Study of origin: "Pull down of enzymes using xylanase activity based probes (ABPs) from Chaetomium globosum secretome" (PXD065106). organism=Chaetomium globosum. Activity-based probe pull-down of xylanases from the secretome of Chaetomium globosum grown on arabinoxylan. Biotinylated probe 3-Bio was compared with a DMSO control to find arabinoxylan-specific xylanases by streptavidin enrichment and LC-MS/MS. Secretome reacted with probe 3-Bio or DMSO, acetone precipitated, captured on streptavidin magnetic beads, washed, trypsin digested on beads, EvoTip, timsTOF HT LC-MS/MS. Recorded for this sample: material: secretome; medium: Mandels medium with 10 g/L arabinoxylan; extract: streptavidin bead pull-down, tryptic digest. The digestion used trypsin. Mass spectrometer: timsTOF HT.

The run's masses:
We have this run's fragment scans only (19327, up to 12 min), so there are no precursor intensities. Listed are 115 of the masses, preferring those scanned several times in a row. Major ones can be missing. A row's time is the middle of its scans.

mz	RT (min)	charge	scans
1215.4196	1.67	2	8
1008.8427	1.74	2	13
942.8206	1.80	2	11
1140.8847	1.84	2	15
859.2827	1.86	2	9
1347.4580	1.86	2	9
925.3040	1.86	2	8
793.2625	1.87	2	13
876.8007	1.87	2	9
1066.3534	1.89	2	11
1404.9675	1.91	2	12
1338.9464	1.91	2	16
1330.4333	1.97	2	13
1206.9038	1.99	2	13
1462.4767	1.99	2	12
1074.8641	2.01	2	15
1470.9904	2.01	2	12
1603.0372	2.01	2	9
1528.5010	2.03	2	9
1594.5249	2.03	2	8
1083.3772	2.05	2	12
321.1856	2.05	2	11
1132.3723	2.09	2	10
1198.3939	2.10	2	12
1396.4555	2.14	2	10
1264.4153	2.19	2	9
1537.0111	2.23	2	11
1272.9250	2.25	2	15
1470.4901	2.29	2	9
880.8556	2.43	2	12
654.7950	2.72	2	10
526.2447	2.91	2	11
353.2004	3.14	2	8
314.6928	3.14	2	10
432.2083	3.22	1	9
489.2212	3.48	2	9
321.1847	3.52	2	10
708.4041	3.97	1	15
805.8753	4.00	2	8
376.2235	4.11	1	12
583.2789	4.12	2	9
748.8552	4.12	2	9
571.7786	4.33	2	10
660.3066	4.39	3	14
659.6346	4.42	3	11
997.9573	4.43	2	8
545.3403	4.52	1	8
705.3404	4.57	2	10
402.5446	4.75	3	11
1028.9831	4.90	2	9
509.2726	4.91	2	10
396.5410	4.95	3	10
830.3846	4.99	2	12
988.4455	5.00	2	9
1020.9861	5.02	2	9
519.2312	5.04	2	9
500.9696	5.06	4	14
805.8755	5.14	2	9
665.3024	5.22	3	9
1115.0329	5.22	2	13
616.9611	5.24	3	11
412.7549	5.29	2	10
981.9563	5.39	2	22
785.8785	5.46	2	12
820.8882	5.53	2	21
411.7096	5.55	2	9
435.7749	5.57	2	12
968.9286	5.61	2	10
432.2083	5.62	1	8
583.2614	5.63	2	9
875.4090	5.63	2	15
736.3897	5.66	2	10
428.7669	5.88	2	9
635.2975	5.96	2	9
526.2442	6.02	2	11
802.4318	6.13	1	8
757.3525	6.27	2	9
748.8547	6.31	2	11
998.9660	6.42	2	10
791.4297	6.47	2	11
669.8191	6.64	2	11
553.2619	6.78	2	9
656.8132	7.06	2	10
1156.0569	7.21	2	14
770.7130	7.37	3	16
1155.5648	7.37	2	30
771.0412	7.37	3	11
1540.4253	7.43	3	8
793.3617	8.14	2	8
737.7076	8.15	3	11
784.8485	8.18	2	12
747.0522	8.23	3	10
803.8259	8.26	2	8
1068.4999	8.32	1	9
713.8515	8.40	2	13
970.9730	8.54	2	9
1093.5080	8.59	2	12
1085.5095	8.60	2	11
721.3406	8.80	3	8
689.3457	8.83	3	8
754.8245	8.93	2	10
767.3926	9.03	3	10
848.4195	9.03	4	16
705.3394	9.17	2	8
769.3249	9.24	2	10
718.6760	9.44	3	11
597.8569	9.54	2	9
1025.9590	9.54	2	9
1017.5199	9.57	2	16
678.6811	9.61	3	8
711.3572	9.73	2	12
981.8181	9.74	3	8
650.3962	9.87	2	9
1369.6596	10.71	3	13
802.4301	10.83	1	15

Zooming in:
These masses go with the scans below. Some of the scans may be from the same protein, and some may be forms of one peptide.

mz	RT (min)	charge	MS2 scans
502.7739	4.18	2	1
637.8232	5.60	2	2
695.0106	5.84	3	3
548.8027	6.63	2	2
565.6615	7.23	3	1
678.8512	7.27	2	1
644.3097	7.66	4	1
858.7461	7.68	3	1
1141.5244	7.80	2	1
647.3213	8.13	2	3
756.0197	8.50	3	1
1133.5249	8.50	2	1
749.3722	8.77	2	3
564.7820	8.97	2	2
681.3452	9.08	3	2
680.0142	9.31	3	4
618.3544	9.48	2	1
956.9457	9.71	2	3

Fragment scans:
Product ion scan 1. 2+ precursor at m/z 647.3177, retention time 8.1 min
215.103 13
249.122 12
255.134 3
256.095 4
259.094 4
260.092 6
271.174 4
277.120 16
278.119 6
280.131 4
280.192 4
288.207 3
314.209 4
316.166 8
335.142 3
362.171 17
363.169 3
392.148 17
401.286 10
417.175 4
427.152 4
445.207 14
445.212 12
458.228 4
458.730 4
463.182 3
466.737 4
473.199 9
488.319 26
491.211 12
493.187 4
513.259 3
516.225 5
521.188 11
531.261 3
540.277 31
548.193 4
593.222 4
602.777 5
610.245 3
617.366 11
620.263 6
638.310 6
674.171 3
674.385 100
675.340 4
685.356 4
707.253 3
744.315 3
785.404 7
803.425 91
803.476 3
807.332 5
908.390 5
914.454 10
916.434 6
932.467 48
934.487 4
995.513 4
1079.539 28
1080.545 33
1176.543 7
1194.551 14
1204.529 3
Possible sequences:
1. VDFEEGESLLR [0.99]
Protein: FAD/NAD(P)-binding domain-containing protein (CHGG_03868, Q2H2X8)
Peaks accounted for:
b2	215.103
internal FE-CO	249.122
internal EE	259.094
y2-NH3	271.174
internal FE	277.120
y2	288.207
internal SLL	314.209
b3	362.171
internal DFE	392.148
y3	401.286
y8-NH3²⁺	458.228
y8-NH3²⁺ 13C	458.730
internal FEEG	463.182
y8²⁺	466.737
b4-H2O	473.199
y4	488.319
b4	491.211
internal DFEE	521.188
y9-H2O²⁺	531.261
y9²⁺	540.277
y5	617.366
b5	620.263
prec-H2O²⁺	638.310
y6	674.385
y7	803.425
y8-H2O	914.454
y8	932.467
y9	1079.539
y9 13C	1080.545
y10-H2O	1176.543
y10	1194.551

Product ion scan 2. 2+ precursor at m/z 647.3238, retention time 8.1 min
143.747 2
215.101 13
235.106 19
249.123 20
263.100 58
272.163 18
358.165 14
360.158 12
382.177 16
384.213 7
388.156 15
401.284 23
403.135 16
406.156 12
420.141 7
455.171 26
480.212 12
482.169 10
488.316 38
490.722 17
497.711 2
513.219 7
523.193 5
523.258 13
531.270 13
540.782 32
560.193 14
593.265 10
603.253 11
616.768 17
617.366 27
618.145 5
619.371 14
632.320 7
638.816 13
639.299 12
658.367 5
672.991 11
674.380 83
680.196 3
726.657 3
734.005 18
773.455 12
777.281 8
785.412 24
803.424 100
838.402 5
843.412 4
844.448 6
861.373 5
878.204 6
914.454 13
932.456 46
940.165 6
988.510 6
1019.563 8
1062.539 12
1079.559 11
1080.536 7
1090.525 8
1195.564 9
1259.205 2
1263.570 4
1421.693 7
The same precursor as scan 1 and at about the same time. Recurring here: scan 1's b2, y3, y4, y5, y6, y7 and y8.
Possible sequences:
1. VDFEEGESLLR [0.99]
Protein: FAD/NAD(P)-binding domain-containing protein (CHGG_03868, Q2H2X8)
Peaks accounted for:
b2	215.101
y3	401.284
internal FEE	406.156
y4	488.316
y9-H2O²⁺	531.270
y5	617.366
prec-NH3²⁺	638.816
y6	674.380
y7-H2O	785.412
y7	803.424
y8-H2O	914.454
y8	932.456

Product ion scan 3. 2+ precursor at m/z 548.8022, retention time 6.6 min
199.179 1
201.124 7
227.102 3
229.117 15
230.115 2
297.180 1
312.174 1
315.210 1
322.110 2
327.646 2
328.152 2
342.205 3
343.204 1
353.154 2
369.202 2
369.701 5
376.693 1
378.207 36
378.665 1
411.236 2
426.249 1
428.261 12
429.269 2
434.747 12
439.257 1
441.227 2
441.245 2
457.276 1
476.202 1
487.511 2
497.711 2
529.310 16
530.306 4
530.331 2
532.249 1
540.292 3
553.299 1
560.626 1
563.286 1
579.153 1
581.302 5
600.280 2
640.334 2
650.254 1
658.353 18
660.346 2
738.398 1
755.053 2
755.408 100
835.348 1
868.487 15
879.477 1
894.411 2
Possible sequences:
1. DILPETPGVR [0.99]
Protein: FAD/NAD(P)-binding domain-containing protein (CHGG_03868, Q2H2X8)
Peaks accounted for:
a2	201.124
internal PE	227.102
b2	229.117
internal PET	328.152
b3	342.205
y7-H2O²⁺	369.202
y7²⁺	378.207
y4-NH3	411.236
y4	428.261
y8²⁺	434.747
b4	439.257
y5	529.310
prec-NH3²⁺	540.292
y6-H2O	640.334
y6	658.353
y7	755.408
y8	868.487

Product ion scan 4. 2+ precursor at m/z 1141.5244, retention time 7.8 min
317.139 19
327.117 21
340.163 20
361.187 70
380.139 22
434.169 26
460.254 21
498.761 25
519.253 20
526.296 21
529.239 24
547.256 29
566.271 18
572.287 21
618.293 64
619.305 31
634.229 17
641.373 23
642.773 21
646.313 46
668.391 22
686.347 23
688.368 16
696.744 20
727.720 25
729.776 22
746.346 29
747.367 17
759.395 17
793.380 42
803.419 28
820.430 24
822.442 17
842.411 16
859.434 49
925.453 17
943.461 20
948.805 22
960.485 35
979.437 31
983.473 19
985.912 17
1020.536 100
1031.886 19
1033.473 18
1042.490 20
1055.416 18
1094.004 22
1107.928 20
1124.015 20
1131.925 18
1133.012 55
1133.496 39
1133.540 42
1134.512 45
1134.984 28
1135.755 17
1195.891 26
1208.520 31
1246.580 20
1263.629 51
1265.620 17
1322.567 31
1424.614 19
Possible sequences:
1. AM(+15.99)SQIAQLTNNDDAFGEVADR [0.99]
Protein: Glutaminase A (CHGG_08689, Q2GTL5)
Peaks accounted for:
y3	361.187
b4	434.169
y4	460.254
b5-H2O	529.239
b5	547.256
b6	618.293
y6	646.313
b7	746.346
y7	793.380
b8-NH3	842.411
b8	859.434
b9-NH3	943.461
b9	960.485
y9	979.437
prec-NH3²⁺	1133.012
y11	1208.520
y12	1322.567

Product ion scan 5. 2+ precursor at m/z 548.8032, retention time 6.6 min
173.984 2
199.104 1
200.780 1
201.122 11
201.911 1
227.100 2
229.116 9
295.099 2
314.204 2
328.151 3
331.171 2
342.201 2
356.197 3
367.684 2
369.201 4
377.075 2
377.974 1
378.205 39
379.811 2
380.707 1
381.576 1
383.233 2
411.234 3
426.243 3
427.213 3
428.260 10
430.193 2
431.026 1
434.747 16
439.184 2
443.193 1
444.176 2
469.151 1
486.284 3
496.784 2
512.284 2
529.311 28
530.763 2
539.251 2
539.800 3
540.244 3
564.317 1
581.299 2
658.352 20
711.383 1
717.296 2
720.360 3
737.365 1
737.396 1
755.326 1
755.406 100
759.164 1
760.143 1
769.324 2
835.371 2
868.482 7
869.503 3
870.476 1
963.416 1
Same precursor as scan 3 and at about the same time. The peaks in common include scan 3's b3, y4, y5, y6, y7, y7²⁺, y8 and y8²⁺.
Possible sequences:
1. DILPETPGVR [0.99]
Protein: FAD/NAD(P)-binding domain-containing protein (CHGG_03868, Q2H2X8)
Peaks accounted for:
a2	201.122
internal PE	227.100
b2	229.116
a3	314.204
internal PET	328.151
b3	342.201
y7-H2O²⁺	369.201
y7²⁺	378.205
y4-NH3	411.234
y4	428.260
y8²⁺	434.747
y5-NH3	512.284
y5	529.311
prec-H2O²⁺	539.800
y6	658.352
y7-H2O	737.396
y7	755.406
y8	868.482

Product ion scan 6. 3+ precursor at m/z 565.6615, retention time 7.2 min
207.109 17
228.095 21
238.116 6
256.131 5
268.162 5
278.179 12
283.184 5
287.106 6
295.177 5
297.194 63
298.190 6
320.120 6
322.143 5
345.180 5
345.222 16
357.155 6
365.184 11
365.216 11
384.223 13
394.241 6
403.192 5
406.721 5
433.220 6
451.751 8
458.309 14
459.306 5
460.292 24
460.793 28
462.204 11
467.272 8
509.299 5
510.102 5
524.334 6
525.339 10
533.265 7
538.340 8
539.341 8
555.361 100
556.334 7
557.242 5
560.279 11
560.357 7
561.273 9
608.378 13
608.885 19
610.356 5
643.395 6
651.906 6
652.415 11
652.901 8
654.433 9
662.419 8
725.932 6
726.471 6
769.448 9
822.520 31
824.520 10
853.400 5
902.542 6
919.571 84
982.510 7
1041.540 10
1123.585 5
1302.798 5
Possible sequences:
1. ASSFSPAKPPAVPLAVR [0.99]
Protein: Glutaminase A (CHGG_08689, Q2GTL5)
Peaks accounted for:
b3-H2O	228.095
internal SPA	256.131
y5²⁺	278.179
internal PAK	297.194
y3	345.222
internal PPAV	365.216
internal SPAK	384.223
y4	458.309
y9²⁺	460.292
b5-H2O	462.204
y10²⁺	524.334
y5-NH3	538.340
y5	555.361
y12²⁺	608.378
y13-NH3²⁺	643.395
y13²⁺	651.906
y6	654.433
y8	822.520
y9-NH3	902.542
y9	919.571
b11	1041.540
b12-NH3	1123.585
y13	1302.798

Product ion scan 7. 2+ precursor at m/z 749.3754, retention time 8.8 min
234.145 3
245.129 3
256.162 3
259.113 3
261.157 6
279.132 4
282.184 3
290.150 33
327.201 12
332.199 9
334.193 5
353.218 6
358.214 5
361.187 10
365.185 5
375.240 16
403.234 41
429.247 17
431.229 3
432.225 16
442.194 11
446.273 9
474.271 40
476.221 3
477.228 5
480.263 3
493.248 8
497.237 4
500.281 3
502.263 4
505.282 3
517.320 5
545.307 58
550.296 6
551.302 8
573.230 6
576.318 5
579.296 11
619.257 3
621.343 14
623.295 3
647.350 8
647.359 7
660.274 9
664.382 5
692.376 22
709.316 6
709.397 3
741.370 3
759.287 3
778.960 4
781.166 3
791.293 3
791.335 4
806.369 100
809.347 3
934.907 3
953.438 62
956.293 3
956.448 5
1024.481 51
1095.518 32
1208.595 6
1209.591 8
Possible sequences:
1. AAFLAAFPSEQMSK [0.99]
Protein: FAD/NAD(P)-binding domain-containing protein (CHGG_03868, Q2H2X8)
Peaks accounted for:
y2	234.145
internal FP	245.129
b3	290.150
internal AFL	332.199
y3	365.185
a4	375.240
b4	403.234
internal PSEQ	442.194
a5	446.273
b5	474.271
y4-NH3	476.221
y8²⁺	477.228
y4	493.248
b6	545.307
internal PSEQM	573.230
a7	664.382
b7	692.376
y6	709.316
y7	806.369
y8	953.438
y9	1024.481
y10	1095.518
y11	1208.595
y11 13C	1209.591

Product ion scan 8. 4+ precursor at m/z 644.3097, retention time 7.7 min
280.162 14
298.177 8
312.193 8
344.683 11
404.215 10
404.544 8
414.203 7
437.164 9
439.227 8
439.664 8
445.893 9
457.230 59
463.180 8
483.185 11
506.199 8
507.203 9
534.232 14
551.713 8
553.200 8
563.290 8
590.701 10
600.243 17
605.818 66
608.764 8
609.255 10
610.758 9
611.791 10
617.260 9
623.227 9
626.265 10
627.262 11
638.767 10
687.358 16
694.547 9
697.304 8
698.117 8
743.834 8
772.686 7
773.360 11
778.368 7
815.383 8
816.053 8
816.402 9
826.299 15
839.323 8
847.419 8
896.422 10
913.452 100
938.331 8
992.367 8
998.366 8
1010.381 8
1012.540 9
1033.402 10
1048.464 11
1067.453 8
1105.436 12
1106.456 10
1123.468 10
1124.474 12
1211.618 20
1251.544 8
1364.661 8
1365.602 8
Possible sequences:
1. LQSGENHDADPSLPTVPEHDLFR [0.90]
Protein: FAD/NAD(P)-binding domain-containing protein (CHGG_03868, Q2H2X8)
Peaks accounted for:
internal PSL	298.177
internal LPT	312.193
y10³⁺	404.215
y7²⁺	457.230
b10²⁺	534.232
y10²⁺	605.818
b12-H2O²⁺	617.260
b12²⁺	626.265
y5	687.358
y21³⁺	778.368
y6	816.402
y15²⁺	847.419
y7-NH3	896.422
y7	913.452
y8	1012.540
b10	1067.453
b12	1251.544

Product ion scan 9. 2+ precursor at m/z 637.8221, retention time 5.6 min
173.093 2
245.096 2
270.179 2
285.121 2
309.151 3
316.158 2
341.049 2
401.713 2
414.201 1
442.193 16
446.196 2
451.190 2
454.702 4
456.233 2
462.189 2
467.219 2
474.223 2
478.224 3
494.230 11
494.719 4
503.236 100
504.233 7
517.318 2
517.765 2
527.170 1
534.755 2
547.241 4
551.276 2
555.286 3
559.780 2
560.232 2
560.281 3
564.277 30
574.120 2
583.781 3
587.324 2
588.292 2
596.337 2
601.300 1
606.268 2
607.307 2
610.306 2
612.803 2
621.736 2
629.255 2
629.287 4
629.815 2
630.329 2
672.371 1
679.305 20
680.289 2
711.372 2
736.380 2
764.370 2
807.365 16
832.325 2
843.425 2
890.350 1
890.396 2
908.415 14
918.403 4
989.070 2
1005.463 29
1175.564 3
Possible sequences:
1. VGLPTQDPYER [0.99]
Protein: Uncharacterized protein (CHGG_10891, Q2GMB3)
Peaks accounted for:
b3	270.179
internal PTQD	442.193
y7-NH3²⁺	446.196
y7²⁺	454.702
y3	467.219
y8-H2O²⁺	494.230
y8-NH3²⁺	494.719
y8²⁺	503.236
y4-NH3	547.241
y9²⁺	559.780
y4	564.277
y10²⁺	588.292
b6	596.337
y5	679.305
b7	711.372
y6	807.365
y7-H2O	890.396
y7	908.415
y8	1005.463
y10	1175.564

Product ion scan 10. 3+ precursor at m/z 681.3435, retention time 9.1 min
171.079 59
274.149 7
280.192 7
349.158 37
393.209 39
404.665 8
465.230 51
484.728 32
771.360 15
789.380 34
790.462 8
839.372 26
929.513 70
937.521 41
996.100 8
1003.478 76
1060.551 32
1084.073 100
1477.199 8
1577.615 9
Possible sequences: no confident match

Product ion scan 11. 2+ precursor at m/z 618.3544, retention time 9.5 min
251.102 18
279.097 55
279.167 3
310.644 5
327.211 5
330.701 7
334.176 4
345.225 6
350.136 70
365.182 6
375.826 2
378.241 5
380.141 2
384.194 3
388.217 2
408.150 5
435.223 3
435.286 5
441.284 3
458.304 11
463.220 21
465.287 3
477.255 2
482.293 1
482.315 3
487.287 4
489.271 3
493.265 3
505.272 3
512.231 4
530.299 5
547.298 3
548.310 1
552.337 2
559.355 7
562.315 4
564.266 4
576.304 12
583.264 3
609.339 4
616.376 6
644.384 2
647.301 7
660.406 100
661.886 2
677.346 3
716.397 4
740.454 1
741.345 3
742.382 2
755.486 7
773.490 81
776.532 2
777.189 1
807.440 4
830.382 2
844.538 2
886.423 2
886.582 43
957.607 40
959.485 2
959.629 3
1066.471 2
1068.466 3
Possible sequences:
1. DYALITTLAVR [0.99]
Protein: Glutaminase A (CHGG_08689, Q2GTL5)
Peaks accounted for:
a2	251.102
b2	279.097
y6²⁺	330.701
y3	345.225
b3	350.136
y7-H2O²⁺	378.241
a4	435.223
y4-NH3	441.284
y4	458.304
b4	463.220
a5	548.310
y10-NH3²⁺	552.337
y5	559.355
b5	576.304
prec-H2O²⁺	609.339
y6	660.406
b6	677.346
y7-H2O	755.486
y7	773.490
y8	886.582
y9	957.607

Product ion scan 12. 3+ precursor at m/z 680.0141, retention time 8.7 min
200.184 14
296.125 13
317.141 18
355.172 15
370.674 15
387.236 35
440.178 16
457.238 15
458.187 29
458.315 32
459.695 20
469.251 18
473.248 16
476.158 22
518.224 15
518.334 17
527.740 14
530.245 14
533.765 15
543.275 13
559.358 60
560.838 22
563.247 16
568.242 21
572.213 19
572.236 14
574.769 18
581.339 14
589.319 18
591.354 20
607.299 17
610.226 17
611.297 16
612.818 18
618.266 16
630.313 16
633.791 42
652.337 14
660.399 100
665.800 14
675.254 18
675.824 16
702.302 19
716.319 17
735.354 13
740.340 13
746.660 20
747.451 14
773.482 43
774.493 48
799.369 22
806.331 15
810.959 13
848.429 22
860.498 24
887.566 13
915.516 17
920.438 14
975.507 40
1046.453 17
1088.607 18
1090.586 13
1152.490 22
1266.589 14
Against scan 11, the neutral mass is about 802.33 Da heavier. The peaks in common include scan 11's y4, y5, y6 and y7.
Possible sequences:
1. SDSEGAAGKDYALITTLAVR [0.90]
Protein: Glutaminase A (CHGG_08689, Q2GTL5)
Peaks accounted for:
y4	458.315
b10²⁺	459.695
b5	476.158
y5	559.358
y10²⁺	560.838
y6	660.399
b8	675.254
b15²⁺	740.340
y7	773.482
b12	1152.490

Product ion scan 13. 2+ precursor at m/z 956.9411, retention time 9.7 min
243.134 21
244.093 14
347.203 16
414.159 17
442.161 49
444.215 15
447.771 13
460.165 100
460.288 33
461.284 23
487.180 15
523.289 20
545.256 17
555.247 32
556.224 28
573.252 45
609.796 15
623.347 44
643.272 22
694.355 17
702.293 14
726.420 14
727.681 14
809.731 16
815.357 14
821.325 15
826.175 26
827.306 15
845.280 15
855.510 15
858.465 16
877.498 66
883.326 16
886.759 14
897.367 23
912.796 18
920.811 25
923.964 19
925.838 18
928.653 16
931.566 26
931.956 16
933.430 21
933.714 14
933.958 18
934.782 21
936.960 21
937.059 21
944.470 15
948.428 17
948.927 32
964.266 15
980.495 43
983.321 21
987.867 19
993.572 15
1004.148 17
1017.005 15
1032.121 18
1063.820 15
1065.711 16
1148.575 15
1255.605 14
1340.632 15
Possible sequences:
1. ESNEISSWGNWYLATR [0.90]
Protein: Glutaminase A (CHGG_08689, Q2GTL5)
Peaks accounted for:
y3	347.203
b4-H2O	442.161
b4	460.165
y4	460.288
a5	545.256
b5-H2O	555.247
b5-NH3	556.224
b5	573.252
y5	623.347
prec-NH3²⁺	948.428
prec-NH3²⁺ 13C	948.927
y8	980.495
y9-H2O	1148.575
y11	1340.632

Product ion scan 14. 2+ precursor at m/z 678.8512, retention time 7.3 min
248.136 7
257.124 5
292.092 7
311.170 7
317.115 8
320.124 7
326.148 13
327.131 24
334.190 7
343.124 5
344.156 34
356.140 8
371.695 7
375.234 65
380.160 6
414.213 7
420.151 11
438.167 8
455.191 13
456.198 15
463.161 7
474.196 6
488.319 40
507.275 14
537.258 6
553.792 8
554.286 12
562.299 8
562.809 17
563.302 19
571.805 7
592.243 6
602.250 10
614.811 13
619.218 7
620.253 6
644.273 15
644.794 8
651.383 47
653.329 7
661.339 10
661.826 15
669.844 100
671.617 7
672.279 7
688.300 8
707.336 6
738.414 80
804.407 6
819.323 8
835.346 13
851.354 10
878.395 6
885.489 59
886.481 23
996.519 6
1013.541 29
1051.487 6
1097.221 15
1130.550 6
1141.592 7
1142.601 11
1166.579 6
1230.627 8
Possible sequences:
1. QSQQFSYISIR [0.99]
Protein: Glutaminase A (CHGG_08689, Q2GTL5)
Peaks accounted for:
internal QQ	257.124
b3-H2O	326.148
b3-NH3	327.131
b3	344.156
y3	375.234
b4-NH3	455.191
y4	488.319
y8²⁺	507.275
y9-H2O²⁺	562.299
b5-NH3	602.250
y5	651.383
prec-H2O²⁺	669.844
b6-H2O	688.300
y6	738.414
y7	885.489
y8-NH3	996.519
y8	1013.541
b9-H2O	1051.487
y9	1141.592

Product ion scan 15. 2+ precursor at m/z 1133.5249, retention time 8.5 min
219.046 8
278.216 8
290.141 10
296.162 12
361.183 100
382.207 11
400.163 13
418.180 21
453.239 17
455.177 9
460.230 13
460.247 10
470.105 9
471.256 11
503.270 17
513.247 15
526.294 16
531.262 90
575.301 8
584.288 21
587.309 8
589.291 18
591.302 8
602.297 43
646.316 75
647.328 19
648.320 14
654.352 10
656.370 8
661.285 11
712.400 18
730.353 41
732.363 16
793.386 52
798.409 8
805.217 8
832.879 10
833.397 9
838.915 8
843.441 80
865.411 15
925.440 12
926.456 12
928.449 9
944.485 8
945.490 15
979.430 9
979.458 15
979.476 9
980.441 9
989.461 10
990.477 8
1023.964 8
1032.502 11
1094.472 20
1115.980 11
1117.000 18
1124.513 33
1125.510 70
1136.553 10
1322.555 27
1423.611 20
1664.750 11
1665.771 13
Against scan 4, this peptide measures about 16.00 Da lighter. The peaks in common include scan 4's y3, y4, y6, y7, y9 and y12. Moved by the same mass: scan 4's b4 to 418.180, b5 to 531.262, b6 to 602.297, b7 to 730.353, b8 to 843.441.
Possible sequences:
1. AMSQIAQLTNNDDAFGEVADR [0.99]
Protein: Glutaminase A (CHGG_08689, Q2GTL5)
Peaks accounted for:
y2	290.141
y3	361.183
b4-H2O	400.163
b4	418.180
y4	460.247
b5-H2O	513.247
b5	531.262
b6-H2O	584.288
y5	589.291
b6	602.297
y6	646.316
b7	730.353
y7	793.386
y15²⁺	832.879
b8	843.441
b9	944.485
y9	979.458
y18-NH3²⁺	980.441
y19-NH3²⁺	1023.964
y19²⁺	1032.502
y10	1094.472
prec-H2O²⁺	1124.513
y12	1322.555
y13	1423.611
y15	1664.750

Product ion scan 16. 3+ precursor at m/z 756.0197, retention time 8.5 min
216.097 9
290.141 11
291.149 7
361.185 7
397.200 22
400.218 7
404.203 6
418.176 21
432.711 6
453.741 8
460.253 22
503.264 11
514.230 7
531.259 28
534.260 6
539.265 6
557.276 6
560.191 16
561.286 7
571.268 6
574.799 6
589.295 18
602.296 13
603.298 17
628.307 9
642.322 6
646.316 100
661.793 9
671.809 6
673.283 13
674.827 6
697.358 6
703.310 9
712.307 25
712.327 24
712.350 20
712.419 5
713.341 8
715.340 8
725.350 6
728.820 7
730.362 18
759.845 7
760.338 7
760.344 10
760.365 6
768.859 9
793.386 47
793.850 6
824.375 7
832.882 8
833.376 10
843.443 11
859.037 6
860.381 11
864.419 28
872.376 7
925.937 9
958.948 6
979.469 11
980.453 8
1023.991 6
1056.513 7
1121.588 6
Same neutral mass as scan 15, in a different charge state and at about the same time. The peaks in common include that scan's b8, y2, y3, y4, y5, y6, y7 and y15²⁺.
Possible sequences:
1. AMSQIAQLTNNDDAFGEVADR [0.99]
Protein: Glutaminase A (CHGG_08689, Q2GTL5)
Peaks accounted for:
internal SQ	216.097
y2	290.141
y3	361.185
y7²⁺	397.200
internal SQIA	400.218
b4	418.176
y8²⁺	432.711
y4	460.253
a5	503.264
b5-NH3	514.230
b5	531.259
y5	589.295
b6	602.296
y6-H2O	628.307
y6	646.316
y12²⁺	661.793
y13-H2O²⁺	703.310
y13²⁺	712.307
b7-H2O	712.350
b7-NH3	713.341
b7	730.362
y14-H2O²⁺	759.845
y14-NH3²⁺	760.338
y14-H2O²⁺ 13C	760.344
y14²⁺	768.859
y7	793.386
y15-NH3²⁺	824.375
y15²⁺	832.882
b8	843.443
y8	864.419
y18-NH3²⁺	980.453
y19-NH3²⁺	1023.991

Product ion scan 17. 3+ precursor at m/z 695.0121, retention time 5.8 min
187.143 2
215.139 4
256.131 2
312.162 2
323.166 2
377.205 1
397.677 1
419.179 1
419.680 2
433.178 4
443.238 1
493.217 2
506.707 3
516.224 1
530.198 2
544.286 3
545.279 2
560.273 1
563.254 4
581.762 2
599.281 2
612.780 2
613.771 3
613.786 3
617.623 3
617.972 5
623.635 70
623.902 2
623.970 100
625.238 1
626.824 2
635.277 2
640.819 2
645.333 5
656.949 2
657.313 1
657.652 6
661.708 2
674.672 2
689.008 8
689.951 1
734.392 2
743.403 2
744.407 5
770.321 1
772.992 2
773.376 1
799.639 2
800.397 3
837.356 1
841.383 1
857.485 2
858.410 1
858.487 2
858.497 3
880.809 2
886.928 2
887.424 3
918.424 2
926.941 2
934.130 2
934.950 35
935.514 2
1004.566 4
Possible sequences:
1. ITPGDDQNTHFIVTTNGPR [0.99]
Protein: FAD/NAD(P)-binding domain-containing protein (CHGG_03868, Q2H2X8)
Peaks accounted for:
a2	187.143
b2	215.139
internal TPG	256.131
y3-NH3	312.162
y6²⁺	323.166
y4	443.238
y5	544.286
b11²⁺	613.771
y17³⁺	623.635
y17³⁺ 13C	623.970
y6	645.333
prec-H2O³⁺	689.008
y7	744.407
y14²⁺	800.397
b8	841.383
y8	857.485
y8 13C	858.487
y17²⁺	934.950
y9	1004.566

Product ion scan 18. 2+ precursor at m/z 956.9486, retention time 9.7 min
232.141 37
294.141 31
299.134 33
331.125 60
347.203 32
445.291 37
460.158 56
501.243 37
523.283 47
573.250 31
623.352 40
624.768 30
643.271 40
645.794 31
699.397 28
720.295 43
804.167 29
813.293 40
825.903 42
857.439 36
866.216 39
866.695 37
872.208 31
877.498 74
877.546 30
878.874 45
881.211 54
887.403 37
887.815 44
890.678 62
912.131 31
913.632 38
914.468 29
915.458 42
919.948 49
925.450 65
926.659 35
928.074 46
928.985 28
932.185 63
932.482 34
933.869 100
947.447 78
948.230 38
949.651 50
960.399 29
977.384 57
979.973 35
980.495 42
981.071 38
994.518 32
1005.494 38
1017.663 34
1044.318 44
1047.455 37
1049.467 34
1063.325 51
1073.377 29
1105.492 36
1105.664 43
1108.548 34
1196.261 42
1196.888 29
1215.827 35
The same precursor as scan 13 and at about the same time. Shared peaks include that scan's b5, y3, y5 and y8.
Possible sequences:
1. ESNEISSWGNWYLATR [0.90]
Protein: Glutaminase A (CHGG_08689, Q2GTL5)
Peaks accounted for:
b3	331.125
y3	347.203
b5	573.250
y5	623.352
y8	980.495

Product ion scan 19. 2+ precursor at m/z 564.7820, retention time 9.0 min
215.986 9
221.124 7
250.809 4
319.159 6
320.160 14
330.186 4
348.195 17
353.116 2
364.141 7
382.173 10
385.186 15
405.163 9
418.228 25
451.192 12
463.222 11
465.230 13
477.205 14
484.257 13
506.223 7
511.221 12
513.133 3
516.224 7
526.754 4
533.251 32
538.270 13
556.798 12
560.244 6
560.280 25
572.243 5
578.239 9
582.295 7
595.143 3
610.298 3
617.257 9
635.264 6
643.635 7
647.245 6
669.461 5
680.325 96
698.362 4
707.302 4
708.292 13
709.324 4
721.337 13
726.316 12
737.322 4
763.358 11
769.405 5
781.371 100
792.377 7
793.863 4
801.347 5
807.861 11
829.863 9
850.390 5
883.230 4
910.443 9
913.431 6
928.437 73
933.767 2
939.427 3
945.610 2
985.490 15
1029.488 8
Possible sequences:
1. SIFTFDVDGK [0.99]
Protein: Glutaminase A (CHGG_08689, Q2GTL5)
Peaks accounted for:
y3	319.159
b3-H2O	330.186
b3	348.195
y4	418.228
y5-NH3	516.224
y5	533.251
y6	680.325
y7-H2O	763.358
y7	781.371
y8-H2O	910.443
y8	928.437

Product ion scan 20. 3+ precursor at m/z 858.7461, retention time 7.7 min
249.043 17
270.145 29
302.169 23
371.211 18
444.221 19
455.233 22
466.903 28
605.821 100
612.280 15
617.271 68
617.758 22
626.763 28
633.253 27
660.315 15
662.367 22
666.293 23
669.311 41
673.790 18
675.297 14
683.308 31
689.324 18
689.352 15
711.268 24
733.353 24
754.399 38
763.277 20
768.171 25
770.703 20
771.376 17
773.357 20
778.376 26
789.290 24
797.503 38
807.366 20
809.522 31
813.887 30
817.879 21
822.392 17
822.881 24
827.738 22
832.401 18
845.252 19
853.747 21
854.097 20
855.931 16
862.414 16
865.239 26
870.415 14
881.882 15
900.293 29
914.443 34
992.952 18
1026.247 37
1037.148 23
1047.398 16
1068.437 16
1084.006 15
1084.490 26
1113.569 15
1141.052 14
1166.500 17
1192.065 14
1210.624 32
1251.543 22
Possible sequences:
1. LQSGENHDADPSLPTVPEHDLFR [0.60]
2. another sequence or form [0.40]
Protein: FAD/NAD(P)-binding domain-containing protein (CHGG_03868, Q2H2X8), if the peptide is right
Peaks accounted for:
y10²⁺	605.821
b12-H2O²⁺	617.271
b12-NH3²⁺	617.758
y11²⁺	662.367
b13-H2O²⁺	673.790
y13²⁺	754.399
b15-NH3²⁺	773.357
b16-H2O²⁺	822.392
b16-NH3²⁺	822.881
y9	1113.569
b22-NH3²⁺	1192.065
y10	1210.624
b12	1251.543

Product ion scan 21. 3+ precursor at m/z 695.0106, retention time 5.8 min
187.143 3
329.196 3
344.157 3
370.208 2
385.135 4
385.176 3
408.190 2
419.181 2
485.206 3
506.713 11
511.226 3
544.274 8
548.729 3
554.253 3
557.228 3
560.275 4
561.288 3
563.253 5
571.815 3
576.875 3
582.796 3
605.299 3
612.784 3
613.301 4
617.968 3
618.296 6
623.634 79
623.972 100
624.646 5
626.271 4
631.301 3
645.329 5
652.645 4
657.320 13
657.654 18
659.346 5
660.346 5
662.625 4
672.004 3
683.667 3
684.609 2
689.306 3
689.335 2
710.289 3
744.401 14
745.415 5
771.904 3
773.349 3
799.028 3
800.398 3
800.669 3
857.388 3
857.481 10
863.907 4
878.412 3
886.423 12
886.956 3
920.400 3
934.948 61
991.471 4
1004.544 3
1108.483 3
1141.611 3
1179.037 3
Same precursor as scan 17 and at about the same time. The peaks in common include that scan's y6, y7, y8, y9, y14²⁺, y17²⁺ and y17³⁺.
Possible sequences:
1. ITPGDDQNTHFIVTTNGPR [0.99]
Protein: FAD/NAD(P)-binding domain-containing protein (CHGG_03868, Q2H2X8)
Peaks accounted for:
a2	187.143
y3	329.196
internal QNT	344.157
internal PGDD	385.135
y17³⁺	623.634
y17³⁺ 13C	623.972
y6	645.329
y18³⁺	657.320
y18³⁺ 13C	657.654
prec-NH3³⁺	689.335
b7-NH3	710.289
y7	744.401
y14²⁺	800.398
y8	857.481
y16²⁺	886.423
y17²⁺	934.948
y9	1004.544
y10	1141.611

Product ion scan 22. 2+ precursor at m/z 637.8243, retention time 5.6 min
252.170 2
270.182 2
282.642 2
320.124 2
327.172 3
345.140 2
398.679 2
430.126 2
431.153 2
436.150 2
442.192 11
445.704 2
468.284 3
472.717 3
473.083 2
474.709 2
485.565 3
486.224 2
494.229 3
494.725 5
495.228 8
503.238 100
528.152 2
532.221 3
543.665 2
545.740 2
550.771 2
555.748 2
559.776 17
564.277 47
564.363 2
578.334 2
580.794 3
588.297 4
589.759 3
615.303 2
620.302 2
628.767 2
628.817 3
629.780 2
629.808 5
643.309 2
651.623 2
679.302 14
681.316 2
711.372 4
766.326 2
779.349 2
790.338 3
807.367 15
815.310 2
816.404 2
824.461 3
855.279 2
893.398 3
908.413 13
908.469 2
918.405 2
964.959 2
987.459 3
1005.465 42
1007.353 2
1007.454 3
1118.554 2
The same precursor as scan 9 and at about the same time. Shared peaks include that scan's y4, y5, y6, y7, y8, y8²⁺, y9²⁺ and y10²⁺.
Possible sequences:
1. VGLPTQDPYER [0.99]
Protein: Uncharacterized protein (CHGG_10891, Q2GMB3)
Peaks accounted for:
b3-H2O	252.170
b3	270.182
internal TQD	345.140
internal PTQD	442.192
y7-H2O²⁺	445.704
b5	468.284
y8-H2O²⁺	494.229
y8-NH3²⁺	494.725
y8²⁺	503.238
y9-H2O²⁺	550.771
y9²⁺	559.776
y4	564.277
b6-H2O	578.334
y10²⁺	588.297
prec-H2O²⁺	628.817
y5	679.302
b7	711.372
y6-NH3	790.338
y6	807.367
y7	908.413
y8-H2O	987.459
y8	1005.465
y9	1118.554

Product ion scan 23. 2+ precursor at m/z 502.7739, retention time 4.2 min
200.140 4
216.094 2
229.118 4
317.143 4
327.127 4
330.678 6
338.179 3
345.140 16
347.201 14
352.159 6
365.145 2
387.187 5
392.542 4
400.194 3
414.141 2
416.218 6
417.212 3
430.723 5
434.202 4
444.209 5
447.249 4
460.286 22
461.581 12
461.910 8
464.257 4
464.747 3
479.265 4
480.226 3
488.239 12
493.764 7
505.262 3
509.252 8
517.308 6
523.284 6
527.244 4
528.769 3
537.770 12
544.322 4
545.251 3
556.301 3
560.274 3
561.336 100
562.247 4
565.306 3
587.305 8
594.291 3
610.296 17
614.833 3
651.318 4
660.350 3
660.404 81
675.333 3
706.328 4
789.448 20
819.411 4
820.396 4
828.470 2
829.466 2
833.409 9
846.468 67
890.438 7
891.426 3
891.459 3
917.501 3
Possible sequences:
1. SAGEVTLTAR [0.99]
Protein: FAD/NAD(P)-binding domain-containing protein (CHGG_03868, Q2H2X8)
Peaks accounted for:
b3	216.094
internal EV	229.118
a4	317.143
b4-H2O	327.127
b4	345.140
y3	347.201
internal GEVT	387.187
b5	444.209
y4	460.286
prec-H2O²⁺	493.764
b6-H2O	527.244
b6	545.251
y5	561.336
y6	660.404
y7	789.448
y8	846.468
y9	917.501

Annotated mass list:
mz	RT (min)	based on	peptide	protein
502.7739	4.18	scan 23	SAGEVTLTAR	FAD/NAD(P)-binding domain-containing protein (Q2H2X8)
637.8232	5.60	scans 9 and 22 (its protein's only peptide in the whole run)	VGLPTQDPYER	Uncharacterized protein (Q2GMB3) (rests on one peptide)
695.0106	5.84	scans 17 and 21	ITPGDDQNTHFIVTTNGPR	FAD/NAD(P)-binding domain-containing protein (Q2H2X8)
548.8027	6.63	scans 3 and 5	DILPETPGVR	FAD/NAD(P)-binding domain-containing protein (Q2H2X8)
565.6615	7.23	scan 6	ASSFSPAKPPAVPLAVR	Glutaminase A (Q2GTL5)
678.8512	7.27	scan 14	QSQQFSYISIR	Glutaminase A (Q2GTL5)
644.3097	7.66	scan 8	LQSGENHDADPSLPTVPEHDLFR	FAD/NAD(P)-binding domain-containing protein (Q2H2X8)
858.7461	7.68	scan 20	LQSGENHDADPSLPTVPEHDLFR (uncertain)	FAD/NAD(P)-binding domain-containing protein (Q2H2X8), if the peptide is right
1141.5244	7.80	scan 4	AM(+15.99)SQIAQLTNNDDAFGEVADR	Glutaminase A (Q2GTL5)
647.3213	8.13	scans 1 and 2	VDFEEGESLLR	FAD/NAD(P)-binding domain-containing protein (Q2H2X8)
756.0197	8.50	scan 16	AMSQIAQLTNNDDAFGEVADR	Glutaminase A (Q2GTL5)
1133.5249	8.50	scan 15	AMSQIAQLTNNDDAFGEVADR	Glutaminase A (Q2GTL5)
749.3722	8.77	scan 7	AAFLAAFPSEQMSK	FAD/NAD(P)-binding domain-containing protein (Q2H2X8)
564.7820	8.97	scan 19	SIFTFDVDGK	Glutaminase A (Q2GTL5)
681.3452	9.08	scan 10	no label	-
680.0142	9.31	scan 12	SDSEGAAGKDYALITTLAVR	Glutaminase A (Q2GTL5)
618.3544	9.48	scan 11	DYALITTLAVR	Glutaminase A (Q2GTL5)
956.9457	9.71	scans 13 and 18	ESNEISSWGNWYLATR	Glutaminase A (Q2GTL5)

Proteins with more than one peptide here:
- Scans 1, 2, 3, 5, 7, 8, 17, 21 and 23: 6 peptides of FAD/NAD(P)-binding domain-containing protein (CHGG_03868, Q2H2X8). These scans cover residues 84-112, 122-131 and 222-269 of its 356 residues. Scan 20 may belong here too.
- Scans 4, 6, 11, 12, 13, 14, 15, 16, 18 and 19: 7 peptides of Glutaminase A (CHGG_08689, Q2GTL5). These scans cover residues 16-32, 98-107, 126-136, 191-206, 311-330 and 496-516 of its 665 residues.